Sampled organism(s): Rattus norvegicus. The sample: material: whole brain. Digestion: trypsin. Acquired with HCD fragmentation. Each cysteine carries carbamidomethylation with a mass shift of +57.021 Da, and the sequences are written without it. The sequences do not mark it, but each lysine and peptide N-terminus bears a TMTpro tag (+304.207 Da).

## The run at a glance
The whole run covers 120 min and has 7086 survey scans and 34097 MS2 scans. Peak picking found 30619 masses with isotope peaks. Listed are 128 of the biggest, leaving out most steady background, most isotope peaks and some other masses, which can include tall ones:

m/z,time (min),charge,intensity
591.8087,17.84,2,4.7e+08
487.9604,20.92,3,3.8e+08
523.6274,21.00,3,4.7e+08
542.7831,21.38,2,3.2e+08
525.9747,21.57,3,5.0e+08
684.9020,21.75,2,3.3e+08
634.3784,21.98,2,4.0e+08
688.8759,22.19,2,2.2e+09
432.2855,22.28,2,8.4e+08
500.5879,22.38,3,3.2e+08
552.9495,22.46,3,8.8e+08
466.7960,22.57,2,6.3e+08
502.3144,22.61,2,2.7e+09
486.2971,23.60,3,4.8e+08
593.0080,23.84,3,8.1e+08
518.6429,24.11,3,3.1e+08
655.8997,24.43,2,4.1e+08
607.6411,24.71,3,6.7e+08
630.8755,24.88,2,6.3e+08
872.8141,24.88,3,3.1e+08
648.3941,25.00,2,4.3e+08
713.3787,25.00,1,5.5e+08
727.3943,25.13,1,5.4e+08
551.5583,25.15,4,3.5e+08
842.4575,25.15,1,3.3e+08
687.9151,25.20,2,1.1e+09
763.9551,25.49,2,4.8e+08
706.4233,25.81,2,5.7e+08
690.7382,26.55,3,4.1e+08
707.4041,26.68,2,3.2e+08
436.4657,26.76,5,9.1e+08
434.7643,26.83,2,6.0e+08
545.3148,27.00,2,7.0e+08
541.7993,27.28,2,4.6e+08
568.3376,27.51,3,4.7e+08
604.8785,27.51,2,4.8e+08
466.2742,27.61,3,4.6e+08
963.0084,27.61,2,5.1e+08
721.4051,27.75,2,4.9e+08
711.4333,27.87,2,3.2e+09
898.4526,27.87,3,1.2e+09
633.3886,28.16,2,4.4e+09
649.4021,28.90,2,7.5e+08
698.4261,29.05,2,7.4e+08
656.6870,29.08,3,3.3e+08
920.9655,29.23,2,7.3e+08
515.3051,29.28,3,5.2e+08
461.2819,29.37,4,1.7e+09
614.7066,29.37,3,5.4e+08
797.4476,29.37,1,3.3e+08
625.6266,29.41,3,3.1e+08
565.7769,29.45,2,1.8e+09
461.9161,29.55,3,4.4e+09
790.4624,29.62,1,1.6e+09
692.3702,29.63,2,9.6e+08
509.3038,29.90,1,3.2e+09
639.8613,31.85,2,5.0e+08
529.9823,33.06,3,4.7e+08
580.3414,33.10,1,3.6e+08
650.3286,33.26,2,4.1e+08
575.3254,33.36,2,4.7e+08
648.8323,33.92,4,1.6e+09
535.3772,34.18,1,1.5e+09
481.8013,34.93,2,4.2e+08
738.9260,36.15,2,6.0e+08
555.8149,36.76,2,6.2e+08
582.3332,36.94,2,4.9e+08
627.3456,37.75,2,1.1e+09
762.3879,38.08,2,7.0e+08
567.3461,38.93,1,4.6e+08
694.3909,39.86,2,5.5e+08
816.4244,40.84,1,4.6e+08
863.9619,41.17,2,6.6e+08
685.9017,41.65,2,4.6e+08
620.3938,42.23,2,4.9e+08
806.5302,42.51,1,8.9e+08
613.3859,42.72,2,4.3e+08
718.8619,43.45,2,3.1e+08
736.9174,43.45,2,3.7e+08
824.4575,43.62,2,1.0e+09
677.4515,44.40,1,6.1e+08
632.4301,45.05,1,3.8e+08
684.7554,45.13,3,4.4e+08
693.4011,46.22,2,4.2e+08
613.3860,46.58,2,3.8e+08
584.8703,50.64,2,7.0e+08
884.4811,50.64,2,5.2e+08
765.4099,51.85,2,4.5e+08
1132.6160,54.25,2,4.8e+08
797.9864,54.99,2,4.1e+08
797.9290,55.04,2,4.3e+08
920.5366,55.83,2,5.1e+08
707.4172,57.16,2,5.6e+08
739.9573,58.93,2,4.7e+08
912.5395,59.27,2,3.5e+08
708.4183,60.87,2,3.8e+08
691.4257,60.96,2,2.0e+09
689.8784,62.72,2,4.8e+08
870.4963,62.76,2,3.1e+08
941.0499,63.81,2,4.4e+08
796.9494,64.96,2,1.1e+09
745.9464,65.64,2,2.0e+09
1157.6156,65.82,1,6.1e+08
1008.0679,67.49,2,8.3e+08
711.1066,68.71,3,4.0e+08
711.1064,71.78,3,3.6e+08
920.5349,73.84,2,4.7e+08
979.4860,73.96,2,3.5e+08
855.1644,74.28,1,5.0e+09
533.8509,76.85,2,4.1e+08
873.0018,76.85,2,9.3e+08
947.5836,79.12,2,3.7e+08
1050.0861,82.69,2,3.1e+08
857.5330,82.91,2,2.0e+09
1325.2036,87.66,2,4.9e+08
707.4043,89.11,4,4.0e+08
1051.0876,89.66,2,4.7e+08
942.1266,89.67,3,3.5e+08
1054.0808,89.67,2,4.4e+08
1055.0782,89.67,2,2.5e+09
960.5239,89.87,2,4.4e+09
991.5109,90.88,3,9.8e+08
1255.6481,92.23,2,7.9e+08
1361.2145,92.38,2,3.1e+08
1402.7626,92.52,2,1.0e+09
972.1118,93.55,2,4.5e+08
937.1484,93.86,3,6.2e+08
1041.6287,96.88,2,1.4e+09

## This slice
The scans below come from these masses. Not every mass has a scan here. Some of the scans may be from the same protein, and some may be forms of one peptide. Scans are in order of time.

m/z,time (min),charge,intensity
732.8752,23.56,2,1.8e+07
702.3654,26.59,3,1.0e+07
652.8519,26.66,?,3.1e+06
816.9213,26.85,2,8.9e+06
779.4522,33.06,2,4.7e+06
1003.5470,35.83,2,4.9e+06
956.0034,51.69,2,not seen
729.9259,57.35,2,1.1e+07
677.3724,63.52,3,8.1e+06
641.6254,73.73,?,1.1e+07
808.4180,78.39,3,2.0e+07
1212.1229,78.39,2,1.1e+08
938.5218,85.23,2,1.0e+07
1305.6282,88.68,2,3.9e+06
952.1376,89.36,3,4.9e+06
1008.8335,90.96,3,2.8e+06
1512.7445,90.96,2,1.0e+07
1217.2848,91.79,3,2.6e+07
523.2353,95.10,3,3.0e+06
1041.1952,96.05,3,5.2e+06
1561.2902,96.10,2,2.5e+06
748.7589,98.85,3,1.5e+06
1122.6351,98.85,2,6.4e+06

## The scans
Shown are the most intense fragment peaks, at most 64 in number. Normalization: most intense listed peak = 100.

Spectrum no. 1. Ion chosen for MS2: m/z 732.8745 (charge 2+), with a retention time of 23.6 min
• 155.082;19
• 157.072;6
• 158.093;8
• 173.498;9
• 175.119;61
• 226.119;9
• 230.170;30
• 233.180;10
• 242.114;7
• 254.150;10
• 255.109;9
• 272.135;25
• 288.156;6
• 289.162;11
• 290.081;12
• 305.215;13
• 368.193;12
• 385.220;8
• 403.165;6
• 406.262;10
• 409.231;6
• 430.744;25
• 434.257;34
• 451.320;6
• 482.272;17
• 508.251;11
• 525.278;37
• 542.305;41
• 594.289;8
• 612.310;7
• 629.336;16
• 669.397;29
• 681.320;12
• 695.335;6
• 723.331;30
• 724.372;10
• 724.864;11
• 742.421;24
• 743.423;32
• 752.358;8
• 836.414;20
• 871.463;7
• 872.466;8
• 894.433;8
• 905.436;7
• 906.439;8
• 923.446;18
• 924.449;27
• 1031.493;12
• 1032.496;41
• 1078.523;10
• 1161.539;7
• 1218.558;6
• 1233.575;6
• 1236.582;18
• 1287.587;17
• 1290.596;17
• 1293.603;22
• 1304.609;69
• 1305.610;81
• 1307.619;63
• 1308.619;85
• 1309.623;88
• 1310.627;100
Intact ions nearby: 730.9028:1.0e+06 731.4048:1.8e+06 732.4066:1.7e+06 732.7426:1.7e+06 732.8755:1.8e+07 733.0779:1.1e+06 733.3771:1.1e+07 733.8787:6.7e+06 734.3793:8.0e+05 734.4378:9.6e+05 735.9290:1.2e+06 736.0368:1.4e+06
Peak labels: 175.12: y1 +R, 289.16: y2 +N, 542.31: y5 +PGV, 629.34: y6 +S, 742.42: y7 +L, 871.46: y8 +E, 1031.49: y9 +C, 434.26: b1 +E, 594.29: b2 +C, 723.33: b3 +E, 836.41: b4 +L, 923.45: b5 +S, 158.09: y1-NH3, 272.14: y2-NH3, 525.28: y5-NH3, 612.31: y6-NH3, 905.44: b5-H2O, 406.26: a1, 695.34: a3, 242.11: int. SPG, 254.15: int. PGV, 368.19: int. PGVN, 403.17: int. CEL, 305.22: intact tag, 872.47: y8 iso1
ID: ECELSPGVNR
Confidence: very high

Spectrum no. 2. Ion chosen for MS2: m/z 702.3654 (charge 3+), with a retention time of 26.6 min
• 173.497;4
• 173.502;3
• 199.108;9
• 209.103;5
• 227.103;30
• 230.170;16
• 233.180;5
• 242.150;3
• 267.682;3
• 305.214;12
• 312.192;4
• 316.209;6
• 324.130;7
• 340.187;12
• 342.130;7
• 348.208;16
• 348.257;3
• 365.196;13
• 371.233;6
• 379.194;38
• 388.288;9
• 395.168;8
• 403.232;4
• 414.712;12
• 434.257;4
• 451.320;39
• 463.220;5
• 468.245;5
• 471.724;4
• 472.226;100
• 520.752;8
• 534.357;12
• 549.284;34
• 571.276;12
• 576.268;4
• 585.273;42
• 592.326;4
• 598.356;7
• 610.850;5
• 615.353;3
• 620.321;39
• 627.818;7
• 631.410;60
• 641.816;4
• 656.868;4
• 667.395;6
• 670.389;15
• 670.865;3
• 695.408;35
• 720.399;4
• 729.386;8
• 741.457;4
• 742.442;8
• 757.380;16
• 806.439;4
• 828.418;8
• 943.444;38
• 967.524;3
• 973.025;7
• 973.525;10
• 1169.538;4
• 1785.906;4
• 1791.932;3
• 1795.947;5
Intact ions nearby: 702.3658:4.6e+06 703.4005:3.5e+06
Peak labels: 451.32: y1 +K, 598.36: y2 +M[Oxidation], 695.41: y3 +P, 348.21: y3^2, 434.26: b1 +E, 549.28: b2 +D, 620.32: b3 +A, 757.38: b4 +H, 379.19: b4^2, 828.42: b5 +A, 414.71: b5^2, 943.44: b6 +D, 472.23: b6^2, 520.75: b7^2 +P, 1169.54: b8 +E, 585.27: b8^2, 641.82: b9^2 +I, 534.36: y2-CH4SO, 631.41: y3-CH4SO, 316.21: y3-CH4SO^2, 806.44: y4-NH3, 463.22: b6-H2O^2, 576.27: b8-H2O^2, 592.33: a3, 729.39: a4, 199.11: int. PE-CO, 209.10: int. AH, 227.10: int. PE, 242.15: int. IQ, 324.13: int. DAH, 340.19: int. PEI, 342.13: int. DPE, 395.17: int. DAHA, 468.25: int. PEIQ, 305.21: intact tag
ID: EDAHADPEIQPM[Oxidation]K
Confidence: very high

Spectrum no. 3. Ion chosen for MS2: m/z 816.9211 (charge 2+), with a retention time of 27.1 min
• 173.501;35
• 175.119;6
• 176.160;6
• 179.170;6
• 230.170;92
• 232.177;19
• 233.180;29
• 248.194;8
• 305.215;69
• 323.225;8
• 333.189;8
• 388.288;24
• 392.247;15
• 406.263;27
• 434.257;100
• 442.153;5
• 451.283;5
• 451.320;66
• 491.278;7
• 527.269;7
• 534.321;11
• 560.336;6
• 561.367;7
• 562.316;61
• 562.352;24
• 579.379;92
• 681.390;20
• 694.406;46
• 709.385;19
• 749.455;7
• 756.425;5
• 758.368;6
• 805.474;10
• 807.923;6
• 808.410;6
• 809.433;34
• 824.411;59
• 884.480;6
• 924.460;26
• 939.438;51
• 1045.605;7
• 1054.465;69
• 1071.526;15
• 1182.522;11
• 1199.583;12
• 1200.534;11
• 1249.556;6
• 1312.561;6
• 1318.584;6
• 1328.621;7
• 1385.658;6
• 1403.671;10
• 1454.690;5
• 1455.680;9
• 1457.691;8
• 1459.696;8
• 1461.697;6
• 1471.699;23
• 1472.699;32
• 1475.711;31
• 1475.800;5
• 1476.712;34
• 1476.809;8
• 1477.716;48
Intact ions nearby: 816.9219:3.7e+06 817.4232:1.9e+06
Peak labels: 451.32: y1 +K, 579.38: y2 +Q, 694.41: y3 +D, 809.43: y4 +D, 924.46: y5 +D, 1071.53: y6 +F, 1199.58: y7 +Q, 434.26: b1 +E, 562.32: b2 +Q, 709.39: b3 +F, 824.41: b4 +D, 939.44: b5 +D, 1054.47: b6 +D, 1182.52: b7 +Q, 561.37: y2-H2O, 562.35: y2-NH3, 406.26: a1, 534.32: a2, 681.39: a3, 807.92: precursor-H2O^2, 808.41: precursor-NH3^2, 305.22: intact tag
ID: EQFDDDQK
Confidence: very high

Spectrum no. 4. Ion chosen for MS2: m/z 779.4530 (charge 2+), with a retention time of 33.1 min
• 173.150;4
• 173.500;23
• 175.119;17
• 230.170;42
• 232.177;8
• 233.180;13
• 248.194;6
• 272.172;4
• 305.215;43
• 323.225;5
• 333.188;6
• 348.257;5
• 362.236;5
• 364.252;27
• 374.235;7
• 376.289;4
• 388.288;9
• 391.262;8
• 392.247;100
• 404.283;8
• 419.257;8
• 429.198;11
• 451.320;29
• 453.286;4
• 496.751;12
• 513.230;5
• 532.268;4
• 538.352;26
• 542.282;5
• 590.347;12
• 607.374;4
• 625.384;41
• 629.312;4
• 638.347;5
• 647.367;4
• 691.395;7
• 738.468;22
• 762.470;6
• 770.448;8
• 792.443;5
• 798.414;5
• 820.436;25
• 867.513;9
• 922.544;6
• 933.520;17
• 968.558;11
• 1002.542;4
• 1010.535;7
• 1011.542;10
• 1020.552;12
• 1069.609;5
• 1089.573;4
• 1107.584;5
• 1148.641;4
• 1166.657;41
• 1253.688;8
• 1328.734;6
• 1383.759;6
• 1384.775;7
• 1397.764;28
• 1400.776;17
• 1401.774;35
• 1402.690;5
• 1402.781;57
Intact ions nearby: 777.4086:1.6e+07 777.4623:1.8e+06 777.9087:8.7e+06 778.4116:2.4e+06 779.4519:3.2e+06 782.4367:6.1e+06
Peak labels: 451.32: y1 +K, 538.35: y2 +S, 625.38: y3 +S, 738.47: y4 +L, 867.51: y5 +E, 968.56: y6 +T, 1069.61: y7 +T, 1166.66: y8 +P, 392.25: b1 +S, 590.35: b3 +PT, 691.40: b4 +T, 820.44: b5 +E, 933.52: b6 +L, 1020.55: b7 +S, 1107.58: b8 +S, 607.37: y3-H2O, 1148.64: y8-H2O, 1002.54: b7-H2O, 1089.57: b8-H2O, 364.25: a1, 792.44: a5, 770.45: precursor-H2O^2, 429.20: int. PTTE, 542.28: int. PTTEL, 629.31: int. PTTELS, 305.22: intact tag
ID: SPTTELSSK
Confidence: very high

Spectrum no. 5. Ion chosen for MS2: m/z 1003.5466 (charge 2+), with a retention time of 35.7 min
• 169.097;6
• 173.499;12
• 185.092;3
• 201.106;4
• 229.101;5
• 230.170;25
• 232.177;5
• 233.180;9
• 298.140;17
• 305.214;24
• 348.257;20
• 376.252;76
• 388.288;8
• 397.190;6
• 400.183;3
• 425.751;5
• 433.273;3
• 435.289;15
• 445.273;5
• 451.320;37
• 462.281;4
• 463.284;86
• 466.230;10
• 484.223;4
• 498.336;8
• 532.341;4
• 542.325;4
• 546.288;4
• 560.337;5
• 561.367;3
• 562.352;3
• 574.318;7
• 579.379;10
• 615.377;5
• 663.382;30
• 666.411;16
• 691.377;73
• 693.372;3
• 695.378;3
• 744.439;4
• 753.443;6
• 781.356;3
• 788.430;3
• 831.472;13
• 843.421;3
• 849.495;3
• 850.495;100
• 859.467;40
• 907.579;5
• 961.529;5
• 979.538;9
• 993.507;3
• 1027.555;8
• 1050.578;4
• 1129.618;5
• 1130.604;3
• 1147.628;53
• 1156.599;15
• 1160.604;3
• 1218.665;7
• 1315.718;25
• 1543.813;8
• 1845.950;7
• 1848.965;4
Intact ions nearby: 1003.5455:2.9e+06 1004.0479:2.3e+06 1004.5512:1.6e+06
Peak labels: 451.32: y1 +K, 579.38: y2 +Q, 666.41: y3 +S, 753.44: y4 +S, 850.50: y5 +P, 979.54: y6 +E, 1050.58: y7 +A, 1147.63: y8 +P, 574.32: y8^2, 1218.67: y9 +A, 1315.72: y10 +P, 1543.81: y12 +PM, 376.25: b1 +A, 463.28: b2 +S, 560.34: b3 +P, 691.38: b4 +M, 788.43: b5 +P, 859.47: b6 +A, 1027.56: b8 +PA, 1156.60: b9 +E, 561.37: y2-H2O, 562.35: y2-NH3, 961.53: y6-H2O, 1129.62: y8-H2O, 1130.60: y8-NH3, 445.27: b2-H2O, 542.33: b3-H2O, 348.26: a1, 435.29: a2, 532.34: a3, 663.38: a4, 831.47: a6, 169.10: int. PA, 185.09: int. SP, 201.11: int. PM-CO, 229.10: int. PM, 298.14: int. PAE, 397.19: int. PMPA, 400.18: int. PSSQ, 466.23: int. PAPAE, 305.21: intact tag
ID: ASPMPAPAEPSSQK
Confidence: very high

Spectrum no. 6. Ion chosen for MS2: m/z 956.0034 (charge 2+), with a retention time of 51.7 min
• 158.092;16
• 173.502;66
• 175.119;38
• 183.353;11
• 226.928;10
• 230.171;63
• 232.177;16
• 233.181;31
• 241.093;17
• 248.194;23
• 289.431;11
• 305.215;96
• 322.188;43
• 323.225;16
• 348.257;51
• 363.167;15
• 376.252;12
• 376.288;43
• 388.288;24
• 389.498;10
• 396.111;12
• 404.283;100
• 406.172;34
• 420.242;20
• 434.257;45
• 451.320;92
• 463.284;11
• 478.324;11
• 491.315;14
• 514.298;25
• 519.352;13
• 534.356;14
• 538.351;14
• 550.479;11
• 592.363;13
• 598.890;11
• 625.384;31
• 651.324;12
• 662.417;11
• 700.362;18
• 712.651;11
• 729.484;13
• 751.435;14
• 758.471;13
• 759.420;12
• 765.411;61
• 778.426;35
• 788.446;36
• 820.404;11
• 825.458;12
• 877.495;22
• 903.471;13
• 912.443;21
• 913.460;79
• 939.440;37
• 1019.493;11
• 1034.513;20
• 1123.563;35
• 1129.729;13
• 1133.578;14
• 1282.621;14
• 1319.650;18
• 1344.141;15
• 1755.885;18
Peak labels: 451.32: y1 +K, 538.35: y2 +S, 625.38: y3 +S, 788.45: y4 +Y, 903.47: y5 +D, 1034.51: y6 +M, 1133.58: y7 +V, 1319.65: y9 +GE, 404.28: b1 +V, 491.32: b2 +S, 592.36: b3 +T, 778.43: b5 +GE, 877.50: b6 +V, 1123.56: b8 +MD, 651.32: y9-H2O^2, 376.29: a1, 305.22: intact tag
ID: VSTGEVMDYSSK
Confidence: very high

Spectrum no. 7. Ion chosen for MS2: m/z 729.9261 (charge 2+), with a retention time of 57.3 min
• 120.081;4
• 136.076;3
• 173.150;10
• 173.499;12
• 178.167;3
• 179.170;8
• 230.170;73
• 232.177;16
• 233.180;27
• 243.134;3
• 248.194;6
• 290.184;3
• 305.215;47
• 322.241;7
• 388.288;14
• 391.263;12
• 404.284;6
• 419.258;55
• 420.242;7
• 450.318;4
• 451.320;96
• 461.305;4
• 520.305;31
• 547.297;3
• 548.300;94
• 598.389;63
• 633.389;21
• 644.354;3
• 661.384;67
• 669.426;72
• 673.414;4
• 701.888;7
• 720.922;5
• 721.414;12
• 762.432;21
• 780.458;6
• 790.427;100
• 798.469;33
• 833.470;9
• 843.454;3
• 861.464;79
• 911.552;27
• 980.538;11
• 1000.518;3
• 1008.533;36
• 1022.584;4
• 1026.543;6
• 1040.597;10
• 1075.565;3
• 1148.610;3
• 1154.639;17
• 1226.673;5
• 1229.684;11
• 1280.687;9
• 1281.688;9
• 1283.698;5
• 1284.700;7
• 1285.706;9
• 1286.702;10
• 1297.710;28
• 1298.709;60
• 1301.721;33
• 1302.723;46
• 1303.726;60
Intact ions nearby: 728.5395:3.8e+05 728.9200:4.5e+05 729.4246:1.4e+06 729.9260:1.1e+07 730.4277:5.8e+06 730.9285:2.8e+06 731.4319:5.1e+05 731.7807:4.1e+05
Peak labels: 451.32: y1 +K, 598.39: y2 +F, 669.43: y3 +A, 798.47: y4 +E, 911.55: y5 +L, 1040.60: y6 +E, 419.26: b1 +N, 548.30: b2 +E, 661.38: b3 +L, 790.43: b4 +E, 861.46: b5 +A, 1008.53: b6 +F, 780.46: y4-H2O, 1022.58: y6-H2O, 644.35: b3-NH3, 843.45: b5-H2O, 391.26: a1, 520.31: a2, 633.39: a3, 762.43: a4, 833.47: a5, 980.54: a6, 720.92: precursor-H2O^2, 721.41: precursor-NH3^2, 243.13: int. EL, 120.08: immonium F, 305.22: intact tag
ID: NELEAFK
Confidence: very high

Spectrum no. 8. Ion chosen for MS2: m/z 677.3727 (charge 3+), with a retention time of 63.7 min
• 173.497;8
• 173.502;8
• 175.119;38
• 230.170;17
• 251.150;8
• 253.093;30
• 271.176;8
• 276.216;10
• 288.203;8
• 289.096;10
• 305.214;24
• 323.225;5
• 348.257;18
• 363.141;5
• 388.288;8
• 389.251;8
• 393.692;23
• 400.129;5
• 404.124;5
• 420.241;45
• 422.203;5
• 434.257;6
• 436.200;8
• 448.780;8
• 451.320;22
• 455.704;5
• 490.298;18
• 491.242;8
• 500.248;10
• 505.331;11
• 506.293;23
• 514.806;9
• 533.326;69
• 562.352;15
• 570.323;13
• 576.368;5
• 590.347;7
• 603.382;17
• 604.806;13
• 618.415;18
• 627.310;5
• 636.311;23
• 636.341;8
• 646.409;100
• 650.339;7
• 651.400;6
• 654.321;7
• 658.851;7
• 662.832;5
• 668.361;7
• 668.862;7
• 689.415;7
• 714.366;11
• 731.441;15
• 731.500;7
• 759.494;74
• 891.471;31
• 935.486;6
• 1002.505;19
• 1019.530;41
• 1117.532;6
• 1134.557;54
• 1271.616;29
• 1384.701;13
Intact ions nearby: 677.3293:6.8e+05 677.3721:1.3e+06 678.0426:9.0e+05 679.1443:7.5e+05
Peak labels: 175.12: y1 +R, 288.20: y2 +L, 389.25: y3 +T, 490.30: y4 +T, 603.38: y5 +I, 731.44: y6 +Q, 891.47: y7 +C, 1019.53: y8 +Q, 1134.56: y9 +D, 1271.62: y10 +H, 636.31: y10^2, 1384.70: y11 +L, 420.24: b1 +D, 533.33: b2 +L, 646.41: b3 +L, 759.49: b4 +L, 448.78: b5^2 +H, 506.29: b6^2 +D, 570.32: b7^2 +Q, 650.34: b8^2 +C, 714.37: b9^2 +Q, 271.18: y2-NH3, 1002.51: y8-NH3, 1117.53: y9-NH3, 627.31: y10-H2O^2, 505.33: a2, 618.42: a3, 731.50: a4, 251.15: int. LH, 253.09: int. HD, 289.10: int. QC, 404.12: int. DQC, 305.21: intact tag
ID: DLLLHDQCQITTLR
Confidence: very high

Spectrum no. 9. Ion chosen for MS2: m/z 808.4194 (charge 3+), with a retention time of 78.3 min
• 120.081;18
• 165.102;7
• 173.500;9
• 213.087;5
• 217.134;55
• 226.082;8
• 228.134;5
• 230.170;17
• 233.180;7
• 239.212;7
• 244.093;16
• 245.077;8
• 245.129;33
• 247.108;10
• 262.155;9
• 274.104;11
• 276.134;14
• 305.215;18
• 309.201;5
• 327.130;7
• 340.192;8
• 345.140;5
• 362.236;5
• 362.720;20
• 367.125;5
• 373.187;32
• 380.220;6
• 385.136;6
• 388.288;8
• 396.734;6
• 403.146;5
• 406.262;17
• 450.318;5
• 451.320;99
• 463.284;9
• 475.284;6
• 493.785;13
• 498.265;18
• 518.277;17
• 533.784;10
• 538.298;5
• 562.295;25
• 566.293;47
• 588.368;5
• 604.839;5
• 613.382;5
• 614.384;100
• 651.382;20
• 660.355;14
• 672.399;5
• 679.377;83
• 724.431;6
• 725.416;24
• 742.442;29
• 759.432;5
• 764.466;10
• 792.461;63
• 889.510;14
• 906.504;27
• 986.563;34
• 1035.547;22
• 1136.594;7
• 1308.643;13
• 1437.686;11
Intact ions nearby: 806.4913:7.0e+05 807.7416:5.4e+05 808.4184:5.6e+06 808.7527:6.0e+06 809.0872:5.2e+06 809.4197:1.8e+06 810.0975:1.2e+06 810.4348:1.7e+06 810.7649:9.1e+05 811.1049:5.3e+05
Peak labels: 451.32: y1 +K, 614.38: y2 +Y, 742.44: y3 +Q, 889.51: y4 +F, 986.56: y5 +P, 493.79: y5^2, 406.26: b1 +T, 566.29: b2 +C, 679.38: b3 +L, 792.46: b4 +L, 906.50: b5 +N, 1035.55: b6 +E, 1136.59: b7 +T, 1308.64: b9 +GD, 1437.69: b10 +E, 724.43: y3-H2O, 725.42: y3-NH3, 538.30: a2, 651.38: a3, 764.47: a4, 217.13: int. PF-CO, 226.08: int. NE-H2O, 228.13: int. LN, 244.09: int. NE, 245.08: int. DE, 245.13: int. PF, 274.10: int. TGD, 276.13: int. FQ, 327.13: int. NET-H2O, 345.14: int. NET, 373.19: int. PFQ, 403.15: int. ETGD, 120.08: immonium F, 305.22: intact tag
ID: TCLLNETGDEPFQYK
Confidence: very high

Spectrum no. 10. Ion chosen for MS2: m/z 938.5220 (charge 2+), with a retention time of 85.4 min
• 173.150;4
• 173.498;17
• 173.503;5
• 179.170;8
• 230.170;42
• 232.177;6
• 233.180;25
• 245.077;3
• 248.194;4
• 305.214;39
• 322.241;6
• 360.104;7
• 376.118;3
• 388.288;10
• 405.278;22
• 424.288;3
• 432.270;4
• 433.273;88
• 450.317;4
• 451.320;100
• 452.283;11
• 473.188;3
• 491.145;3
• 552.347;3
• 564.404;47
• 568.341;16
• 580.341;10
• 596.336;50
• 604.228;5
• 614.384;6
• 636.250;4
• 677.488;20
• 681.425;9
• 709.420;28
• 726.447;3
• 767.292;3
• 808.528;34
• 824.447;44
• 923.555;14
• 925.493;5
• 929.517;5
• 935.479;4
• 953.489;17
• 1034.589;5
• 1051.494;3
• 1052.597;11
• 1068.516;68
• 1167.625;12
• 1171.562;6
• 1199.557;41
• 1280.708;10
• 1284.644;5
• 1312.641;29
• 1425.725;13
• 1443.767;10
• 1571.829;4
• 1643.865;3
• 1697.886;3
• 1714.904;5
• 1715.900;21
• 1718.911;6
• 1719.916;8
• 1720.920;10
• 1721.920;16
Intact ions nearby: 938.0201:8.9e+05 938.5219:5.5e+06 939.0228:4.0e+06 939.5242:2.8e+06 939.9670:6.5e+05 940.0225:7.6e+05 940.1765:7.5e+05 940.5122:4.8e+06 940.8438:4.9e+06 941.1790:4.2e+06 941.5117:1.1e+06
Peak labels: 451.32: y1 +K, 564.40: y2 +L, 677.49: y3 +L, 808.53: y4 +M, 923.56: y5 +D, 1052.60: y6 +E, 1167.63: y7 +D, 1280.71: y8 +L, 1443.77: y9 +Y, 433.27: b1 +Q, 596.34: b2 +Y, 709.42: b3 +L, 824.45: b4 +D, 953.49: b5 +E, 1068.52: b6 +D, 1199.56: b7 +M, 1312.64: b8 +L, 1425.73: b9 +L, 1034.59: y6-H2O, 935.48: b5-H2O, 1051.49: b6-NH3, 405.28: a1, 568.34: a2, 681.43: a3, 925.49: a5, 1171.56: a7, 1284.64: a8, 929.52: precursor-H2O^2, 245.08: int. DE, 360.10: int. DED, 376.12: int. EDM, 473.19: int. LDED, 491.15: int. DEDM, 305.21: intact tag
ID: QYLDEDMLLK
Confidence: very high

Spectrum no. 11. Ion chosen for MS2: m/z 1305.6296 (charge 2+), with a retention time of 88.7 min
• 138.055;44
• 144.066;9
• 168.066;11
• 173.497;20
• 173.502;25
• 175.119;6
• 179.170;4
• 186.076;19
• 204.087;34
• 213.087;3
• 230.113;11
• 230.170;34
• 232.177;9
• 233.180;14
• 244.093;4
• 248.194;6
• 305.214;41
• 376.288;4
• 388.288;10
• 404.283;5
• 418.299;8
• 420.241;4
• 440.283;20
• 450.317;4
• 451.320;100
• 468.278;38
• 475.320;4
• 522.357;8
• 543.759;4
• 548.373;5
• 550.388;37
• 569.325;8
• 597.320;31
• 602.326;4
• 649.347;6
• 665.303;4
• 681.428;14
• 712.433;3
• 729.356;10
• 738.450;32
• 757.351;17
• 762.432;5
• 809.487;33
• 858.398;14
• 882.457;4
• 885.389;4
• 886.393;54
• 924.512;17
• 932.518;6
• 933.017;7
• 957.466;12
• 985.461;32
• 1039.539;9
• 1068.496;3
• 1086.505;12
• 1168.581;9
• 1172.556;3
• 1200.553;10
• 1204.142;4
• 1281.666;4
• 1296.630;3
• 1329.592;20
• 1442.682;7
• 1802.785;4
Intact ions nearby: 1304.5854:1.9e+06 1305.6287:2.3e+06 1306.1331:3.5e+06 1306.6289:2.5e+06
Peak labels: 451.32: y1 +K, 550.39: y2 +V, 681.43: y3 +M, 738.45: y4 +G, 809.49: y5 +A, 924.51: y6 +D, 1039.54: y7 +D, 1168.58: y8 +E, 1281.67: y9 +L, 468.28: b1 +Y, 597.32: b2 +E, 757.35: b3 +C, 886.39: b4 +E, 985.46: b5 +V, 1086.51: b6 +T, 1200.55: b7 +N, 1329.59: b8 +E, 1442.68: b9 +L, 1068.50: b6-H2O, 440.28: a1, 569.33: a2, 729.36: a3, 858.40: a4, 957.47: a5, 1172.56: a7, 1296.63: precursor-H2O^2, 244.09: int. NE, 305.21: intact tag
ID: YECEVTNELEDDAGMVK
Confidence: very high

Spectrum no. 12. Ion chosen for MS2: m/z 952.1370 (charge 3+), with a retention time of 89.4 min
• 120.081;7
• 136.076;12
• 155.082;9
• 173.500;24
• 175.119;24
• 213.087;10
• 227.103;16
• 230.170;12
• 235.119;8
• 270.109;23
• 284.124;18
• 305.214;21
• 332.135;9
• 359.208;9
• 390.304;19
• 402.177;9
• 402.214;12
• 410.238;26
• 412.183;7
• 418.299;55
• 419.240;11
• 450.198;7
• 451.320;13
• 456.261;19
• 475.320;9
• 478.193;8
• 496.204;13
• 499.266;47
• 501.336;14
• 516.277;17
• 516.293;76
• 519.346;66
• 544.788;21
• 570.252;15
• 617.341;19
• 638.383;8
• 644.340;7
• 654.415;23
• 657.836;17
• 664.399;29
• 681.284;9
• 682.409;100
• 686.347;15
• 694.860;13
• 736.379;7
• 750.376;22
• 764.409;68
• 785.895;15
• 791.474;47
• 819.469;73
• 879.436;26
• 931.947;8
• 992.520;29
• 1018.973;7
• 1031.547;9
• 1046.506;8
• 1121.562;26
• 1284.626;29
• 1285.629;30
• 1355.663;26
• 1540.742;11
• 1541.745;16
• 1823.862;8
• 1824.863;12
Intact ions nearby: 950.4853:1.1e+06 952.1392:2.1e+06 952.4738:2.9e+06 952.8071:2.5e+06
Peak labels: 175.12: y1 +R, 419.24: y3 +PF, 516.29: y4 +P, 617.34: y5 +T, 764.41: y6 +F, 879.44: y7 +D, 992.52: y8 +I, 1121.56: y9 +E, 1284.63: y10 +Y, 1355.66: y11 +A, 1540.74: y13 +GQ, 1823.86: y16 +GPE, 418.30: b1 +I, 519.35: b2 +T, 682.41: b3 +Y, 819.47: b4 +H, 410.24: b4^2, 1031.55: b6 +PD, 516.28: b6^2, 544.79: b7^2 +G, 657.84: b9^2 +PE, 686.35: b10^2 +G, 750.38: b11^2 +Q, 785.90: b12^2 +A, 931.95: b14^2 +YE, 402.21: y3-NH3, 499.27: y4-NH3, 501.34: b2-H2O, 664.40: b3-H2O, 390.30: a1, 654.42: a3, 791.47: a4, 155.08: int. GP, 213.09: int. PD, 227.10: int. PE, 235.12: int. HP, 270.11: int. PDG, 284.12: int. GPE, 402.18: int. TYH, 412.18: int. PEGQ, 496.20: int. PDGPE, 120.08: immonium F, 136.08: immonium Y, 305.21: intact tag, 1285.63: y10 iso1, 1541.75: y13 iso1, 1824.86: y16 iso1
ID: ITYHPDGPEGQAYEIDFTPPFR
Confidence: very high

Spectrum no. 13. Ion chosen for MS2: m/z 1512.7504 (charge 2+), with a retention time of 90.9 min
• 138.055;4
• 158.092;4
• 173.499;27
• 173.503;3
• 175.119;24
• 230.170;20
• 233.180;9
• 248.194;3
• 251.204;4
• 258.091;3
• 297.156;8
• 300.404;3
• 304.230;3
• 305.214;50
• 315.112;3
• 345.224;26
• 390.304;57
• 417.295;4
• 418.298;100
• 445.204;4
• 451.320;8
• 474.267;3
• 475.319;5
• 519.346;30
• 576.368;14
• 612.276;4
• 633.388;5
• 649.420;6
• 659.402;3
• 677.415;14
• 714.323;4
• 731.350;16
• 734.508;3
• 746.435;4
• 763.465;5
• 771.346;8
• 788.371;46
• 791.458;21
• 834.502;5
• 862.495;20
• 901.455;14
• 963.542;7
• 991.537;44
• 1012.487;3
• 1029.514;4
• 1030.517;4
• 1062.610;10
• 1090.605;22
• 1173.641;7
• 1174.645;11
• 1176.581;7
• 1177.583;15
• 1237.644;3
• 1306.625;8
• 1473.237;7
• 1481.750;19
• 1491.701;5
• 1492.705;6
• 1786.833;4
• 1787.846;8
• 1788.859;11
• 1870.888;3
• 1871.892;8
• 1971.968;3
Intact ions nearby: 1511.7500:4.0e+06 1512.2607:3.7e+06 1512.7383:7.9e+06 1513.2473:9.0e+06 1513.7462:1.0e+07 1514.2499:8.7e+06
Peak labels: 175.12: y1 +R, 345.22: y3 +GI, 474.27: y4 +E, 731.35: y6 +PC, 788.37: y7 +G, 901.46: y8 +I, 1029.51: y9 +Q, 1176.58: y10 +F, 1491.70: y12 +WE, 1787.85: y15 +PAQ, 418.30: b1 +I, 519.35: b2 +T, 576.37: b3 +G, 677.42: b4 +T, 791.46: b5 +N, 862.50: b6 +A, 991.54: b7 +E, 1090.61: b8 +V, 1237.64: b9 +M[Oxidation], 158.09: y1-NH3, 714.32: y6-NH3, 771.35: y7-NH3, 1012.49: y9-NH3, 1870.89: y16-CH4SO, 659.40: b4-H2O, 1173.64: b9-CH4SO, 390.30: a1, 649.42: a4, 763.47: a5, 834.50: a6, 963.54: a7, 1062.61: a8, 258.09: int. PC, 297.16: int. PAQ, 315.11: int. GPC, 612.28: int. PAQWE, 305.21: intact tag, 1030.52: y9 iso1, 1492.71: y12 iso1, 1788.86: y15 iso1
ID: ITGTNAEVM[Oxidation]PAQWEFQIGPCEGIR
Confidence: very high

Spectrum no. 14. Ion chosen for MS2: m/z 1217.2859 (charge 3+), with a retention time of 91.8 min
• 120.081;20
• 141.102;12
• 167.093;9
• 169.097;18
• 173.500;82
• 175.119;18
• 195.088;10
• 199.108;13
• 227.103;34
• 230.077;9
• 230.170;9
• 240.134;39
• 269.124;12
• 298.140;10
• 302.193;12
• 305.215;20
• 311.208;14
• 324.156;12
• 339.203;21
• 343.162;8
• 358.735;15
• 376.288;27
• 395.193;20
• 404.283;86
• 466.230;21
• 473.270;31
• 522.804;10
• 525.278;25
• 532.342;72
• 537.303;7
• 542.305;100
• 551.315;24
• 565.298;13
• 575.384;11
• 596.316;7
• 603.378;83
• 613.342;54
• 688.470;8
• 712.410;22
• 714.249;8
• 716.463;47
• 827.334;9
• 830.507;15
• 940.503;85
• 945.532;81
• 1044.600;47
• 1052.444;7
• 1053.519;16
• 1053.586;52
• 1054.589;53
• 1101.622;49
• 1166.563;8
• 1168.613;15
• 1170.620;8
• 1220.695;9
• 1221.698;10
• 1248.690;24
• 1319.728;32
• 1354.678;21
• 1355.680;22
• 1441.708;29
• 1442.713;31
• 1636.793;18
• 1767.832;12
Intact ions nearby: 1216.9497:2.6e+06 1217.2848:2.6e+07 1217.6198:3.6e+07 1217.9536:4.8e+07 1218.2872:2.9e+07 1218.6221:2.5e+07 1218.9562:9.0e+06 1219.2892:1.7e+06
Peak labels: 175.12: y1 +R, 542.31: y5, 613.34: y6 +A, 712.41: y7 +V, 940.50: y9 +PM, 1053.59: y10 +L, 1168.61: y11 +D, 1354.68: y13 +GE, 1441.71: y14 +S, 404.28: b1 +V, 532.34: b2 +Q, 603.38: b3 +A, 716.46: b4 +L, 830.51: b5 +N, 945.53: b6 +D, 1044.60: b7 +V, 1101.62: b8 +G, 1248.69: b9 +F, 1319.73: b10 +A, 1355.68: b24^2, 525.28: y5-NH3, 596.32: y6-NH3, 376.29: a1, 575.38: a3, 688.47: a4, 1220.70: a9, 141.10: int. AP-CO, 167.09: int. GH-CO, 169.10: int. AP, 195.09: int. GH, 199.11: int. PE-CO, 227.10: int. PE, 230.08: int. ND, 240.13: int. PAA, 269.12: int. PGN, 298.14: int. APE, 324.16: int. PEP, 339.20: int. PAAV, 343.16: int. LND, 395.19: int. APEP, 466.23: int. PEPAA, 565.30: int. PEPAAV, 120.08: immonium F, 305.22: intact tag, 1054.59: y10 iso1, 1221.70: a9 iso1, 1442.71: y14 iso1
ID: VQALNDVGFAPEPAAVMGHSGEDLPMVAPGNVR
Confidence: very high

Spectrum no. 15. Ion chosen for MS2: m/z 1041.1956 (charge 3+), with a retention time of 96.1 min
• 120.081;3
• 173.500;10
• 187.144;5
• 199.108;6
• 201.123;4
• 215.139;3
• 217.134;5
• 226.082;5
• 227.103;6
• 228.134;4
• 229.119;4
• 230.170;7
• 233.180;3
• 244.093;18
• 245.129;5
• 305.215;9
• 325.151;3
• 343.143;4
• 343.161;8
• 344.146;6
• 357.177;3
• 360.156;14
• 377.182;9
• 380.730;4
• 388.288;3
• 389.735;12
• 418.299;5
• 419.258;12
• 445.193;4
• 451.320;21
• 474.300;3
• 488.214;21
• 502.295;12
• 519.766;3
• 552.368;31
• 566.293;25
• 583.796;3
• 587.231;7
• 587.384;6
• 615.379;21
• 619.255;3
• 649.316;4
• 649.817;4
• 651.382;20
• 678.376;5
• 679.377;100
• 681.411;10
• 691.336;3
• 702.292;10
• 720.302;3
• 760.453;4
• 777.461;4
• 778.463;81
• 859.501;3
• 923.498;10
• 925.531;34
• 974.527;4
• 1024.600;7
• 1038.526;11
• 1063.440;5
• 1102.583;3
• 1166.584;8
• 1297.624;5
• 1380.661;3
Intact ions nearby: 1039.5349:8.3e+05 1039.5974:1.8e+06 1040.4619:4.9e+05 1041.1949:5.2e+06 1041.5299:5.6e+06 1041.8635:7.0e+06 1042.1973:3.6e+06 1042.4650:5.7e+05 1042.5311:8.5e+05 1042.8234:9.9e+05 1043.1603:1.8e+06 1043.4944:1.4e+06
Peak labels: 451.32: y1 +K, 552.37: y2 +T, 681.41: y3 +E, 778.46: y4 +P, 389.74: y4^2, 925.53: y5 +F, 1024.60: y6 +V, 419.26: b1 +N, 566.29: b2 +M[Oxidation], 679.38: b3 +I, 923.50: b5 +PF, 1038.53: b6 +D, 1166.58: b7 +Q, 1297.62: b8 +M, 760.45: y4-H2O, 380.73: y4-H2O^2, 502.30: b2-CH4SO, 615.38: b3-CH4SO, 859.50: b5-CH4SO, 974.53: b6-CH4SO, 1102.58: b7-CH4SO, 1380.66: b9-H2O, 651.38: a3, 187.14: int. TI-CO, 199.11: int. PE-CO, 201.12: int. ID-CO, 215.14: int. TI, 217.13: int. PF-CO, 227.10: int. PE, 228.13: int. LN, 229.12: int. ID, 244.09: int. DQ, 245.13: int. PF, 343.16: int. DLN, 344.15: int. IDD, 357.18: int. LNE, 360.16: int. PFD, 445.19: int. TIDD, 488.21: int. PFDQ, 619.26: int. PFDQM, 720.30: int. PFDQMT, 120.08: immonium F, 305.22: intact tag
ID: NM[Oxidation]IPFDQMTIDDLNEVFPETK
Confidence: very high

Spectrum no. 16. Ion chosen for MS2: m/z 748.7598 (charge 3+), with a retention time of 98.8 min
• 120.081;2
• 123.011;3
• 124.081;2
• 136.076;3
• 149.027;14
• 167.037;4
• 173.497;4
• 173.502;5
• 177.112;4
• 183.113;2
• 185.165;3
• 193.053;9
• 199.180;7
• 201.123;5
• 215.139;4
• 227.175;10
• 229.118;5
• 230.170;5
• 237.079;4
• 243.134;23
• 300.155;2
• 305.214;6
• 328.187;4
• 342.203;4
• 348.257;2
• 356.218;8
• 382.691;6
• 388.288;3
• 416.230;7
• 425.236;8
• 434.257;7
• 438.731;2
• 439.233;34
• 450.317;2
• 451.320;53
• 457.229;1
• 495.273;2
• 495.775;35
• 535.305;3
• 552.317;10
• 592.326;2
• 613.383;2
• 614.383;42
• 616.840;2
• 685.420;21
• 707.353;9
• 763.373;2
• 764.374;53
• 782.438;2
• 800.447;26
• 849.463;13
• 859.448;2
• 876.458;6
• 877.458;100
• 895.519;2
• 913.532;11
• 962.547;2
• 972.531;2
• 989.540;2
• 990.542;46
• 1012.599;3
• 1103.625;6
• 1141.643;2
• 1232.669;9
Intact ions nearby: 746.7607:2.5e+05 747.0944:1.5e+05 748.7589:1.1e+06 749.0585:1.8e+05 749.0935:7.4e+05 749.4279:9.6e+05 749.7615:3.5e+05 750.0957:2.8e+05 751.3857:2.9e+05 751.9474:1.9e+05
Peak labels: 451.32: y1 +K, 614.38: y2 +Y, 685.42: y3 +A, 800.45: y4 +D, 913.53: y5 +L, 1012.60: y6 +V, 1141.64: y7 +E, 434.26: b1 +E, 535.31: b2 +T, 592.33: b3 +G, 707.35: b4 +D, 764.37: b5 +G, 877.46: b6 +I, 990.54: b7 +I, 1103.63: b8 +L, 1232.67: b9 +E, 782.44: y4-H2O, 895.52: y5-H2O, 859.45: b6-H2O, 972.53: b7-H2O, 849.46: a6, 962.55: a7, 199.18: int. II-CO, 201.12: int. EV-CO, 215.14: int. LE-CO, 227.18: int. II, 229.12: int. EV, 243.13: int. LE, 300.16: int. LDA, 328.19: int. VLD, 342.20: int. LEV, 356.22: int. ILE, 457.23: int. EVLD, 136.08: immonium Y, 305.21: intact tag
ID: ETGDGIILEVLDAYK
Confidence: very high

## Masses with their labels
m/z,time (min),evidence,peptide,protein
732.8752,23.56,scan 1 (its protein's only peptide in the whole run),ECELSPGVNR,Srrt (rests on one peptide)
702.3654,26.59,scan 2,EDAHADPEIQPM[Oxidation]K,Nrcam
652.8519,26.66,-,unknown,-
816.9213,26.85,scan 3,EQFDDDQK,Camsap2
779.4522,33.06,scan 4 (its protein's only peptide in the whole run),SPTTELSSK,Wipf3 (rests on one peptide)
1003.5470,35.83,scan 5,ASPMPAPAEPSSQK,Pclo
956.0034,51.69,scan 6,VSTGEVMDYSSK,Pclo
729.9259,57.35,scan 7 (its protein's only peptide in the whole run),NELEAFK,Cdc37l1 (rests on one peptide)
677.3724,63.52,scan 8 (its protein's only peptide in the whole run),DLLLHDQCQITTLR,Nlrx1 (rests on one peptide)
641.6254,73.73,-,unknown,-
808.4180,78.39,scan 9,TCLLNETGDEPFQYK,Glul
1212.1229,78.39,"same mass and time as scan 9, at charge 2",TCLLNETGDEPFQYK,Glul
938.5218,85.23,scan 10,QYLDEDMLLK,Scg2
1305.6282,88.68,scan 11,YECEVTNELEDDAGMVK,Hapln4
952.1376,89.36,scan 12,ITYHPDGPEGQAYEIDFTPPFR,Kars1
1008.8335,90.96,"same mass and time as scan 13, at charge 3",ITGTNAEVM[Oxidation]PAQWEFQIGPCEGIR,Glul
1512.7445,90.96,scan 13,ITGTNAEVM[Oxidation]PAQWEFQIGPCEGIR,Glul
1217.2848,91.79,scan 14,VQALNDVGFAPEPAAVMGHSGEDLPMVAPGNVR,Nrcam
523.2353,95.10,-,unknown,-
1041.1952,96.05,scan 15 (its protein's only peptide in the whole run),NM[Oxidation]IPFDQMTIDDLNEVFPETK,Atp5pd (rests on one peptide)
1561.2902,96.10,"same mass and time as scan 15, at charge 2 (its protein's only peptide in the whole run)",NM[Oxidation]IPFDQMTIDDLNEVFPETK,Atp5pd (rests on one peptide)
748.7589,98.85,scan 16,ETGDGIILEVLDAYK,Pclo
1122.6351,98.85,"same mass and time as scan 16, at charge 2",ETGDGIILEVLDAYK,Pclo

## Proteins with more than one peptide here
- Scans 2 and 14: 2 peptides of Neuronal cell adhesion molecule (Nrcam, P97686). These scans cover residues 821-853 and 1114-1126 of its 1214 residues.
- Scans 5, 6 and 16: 3 peptides of Protein piccolo (Pclo, Q9JKS6). These scans cover residues 1085-1098, 2252-2266 and 2975-2986 of its 5085 residues.
- Scans 9 and 13: 2 peptides of Glutamine synthetase (Glul, P09606). These scans cover residues 190-213 and 358-372 of its 373 residues.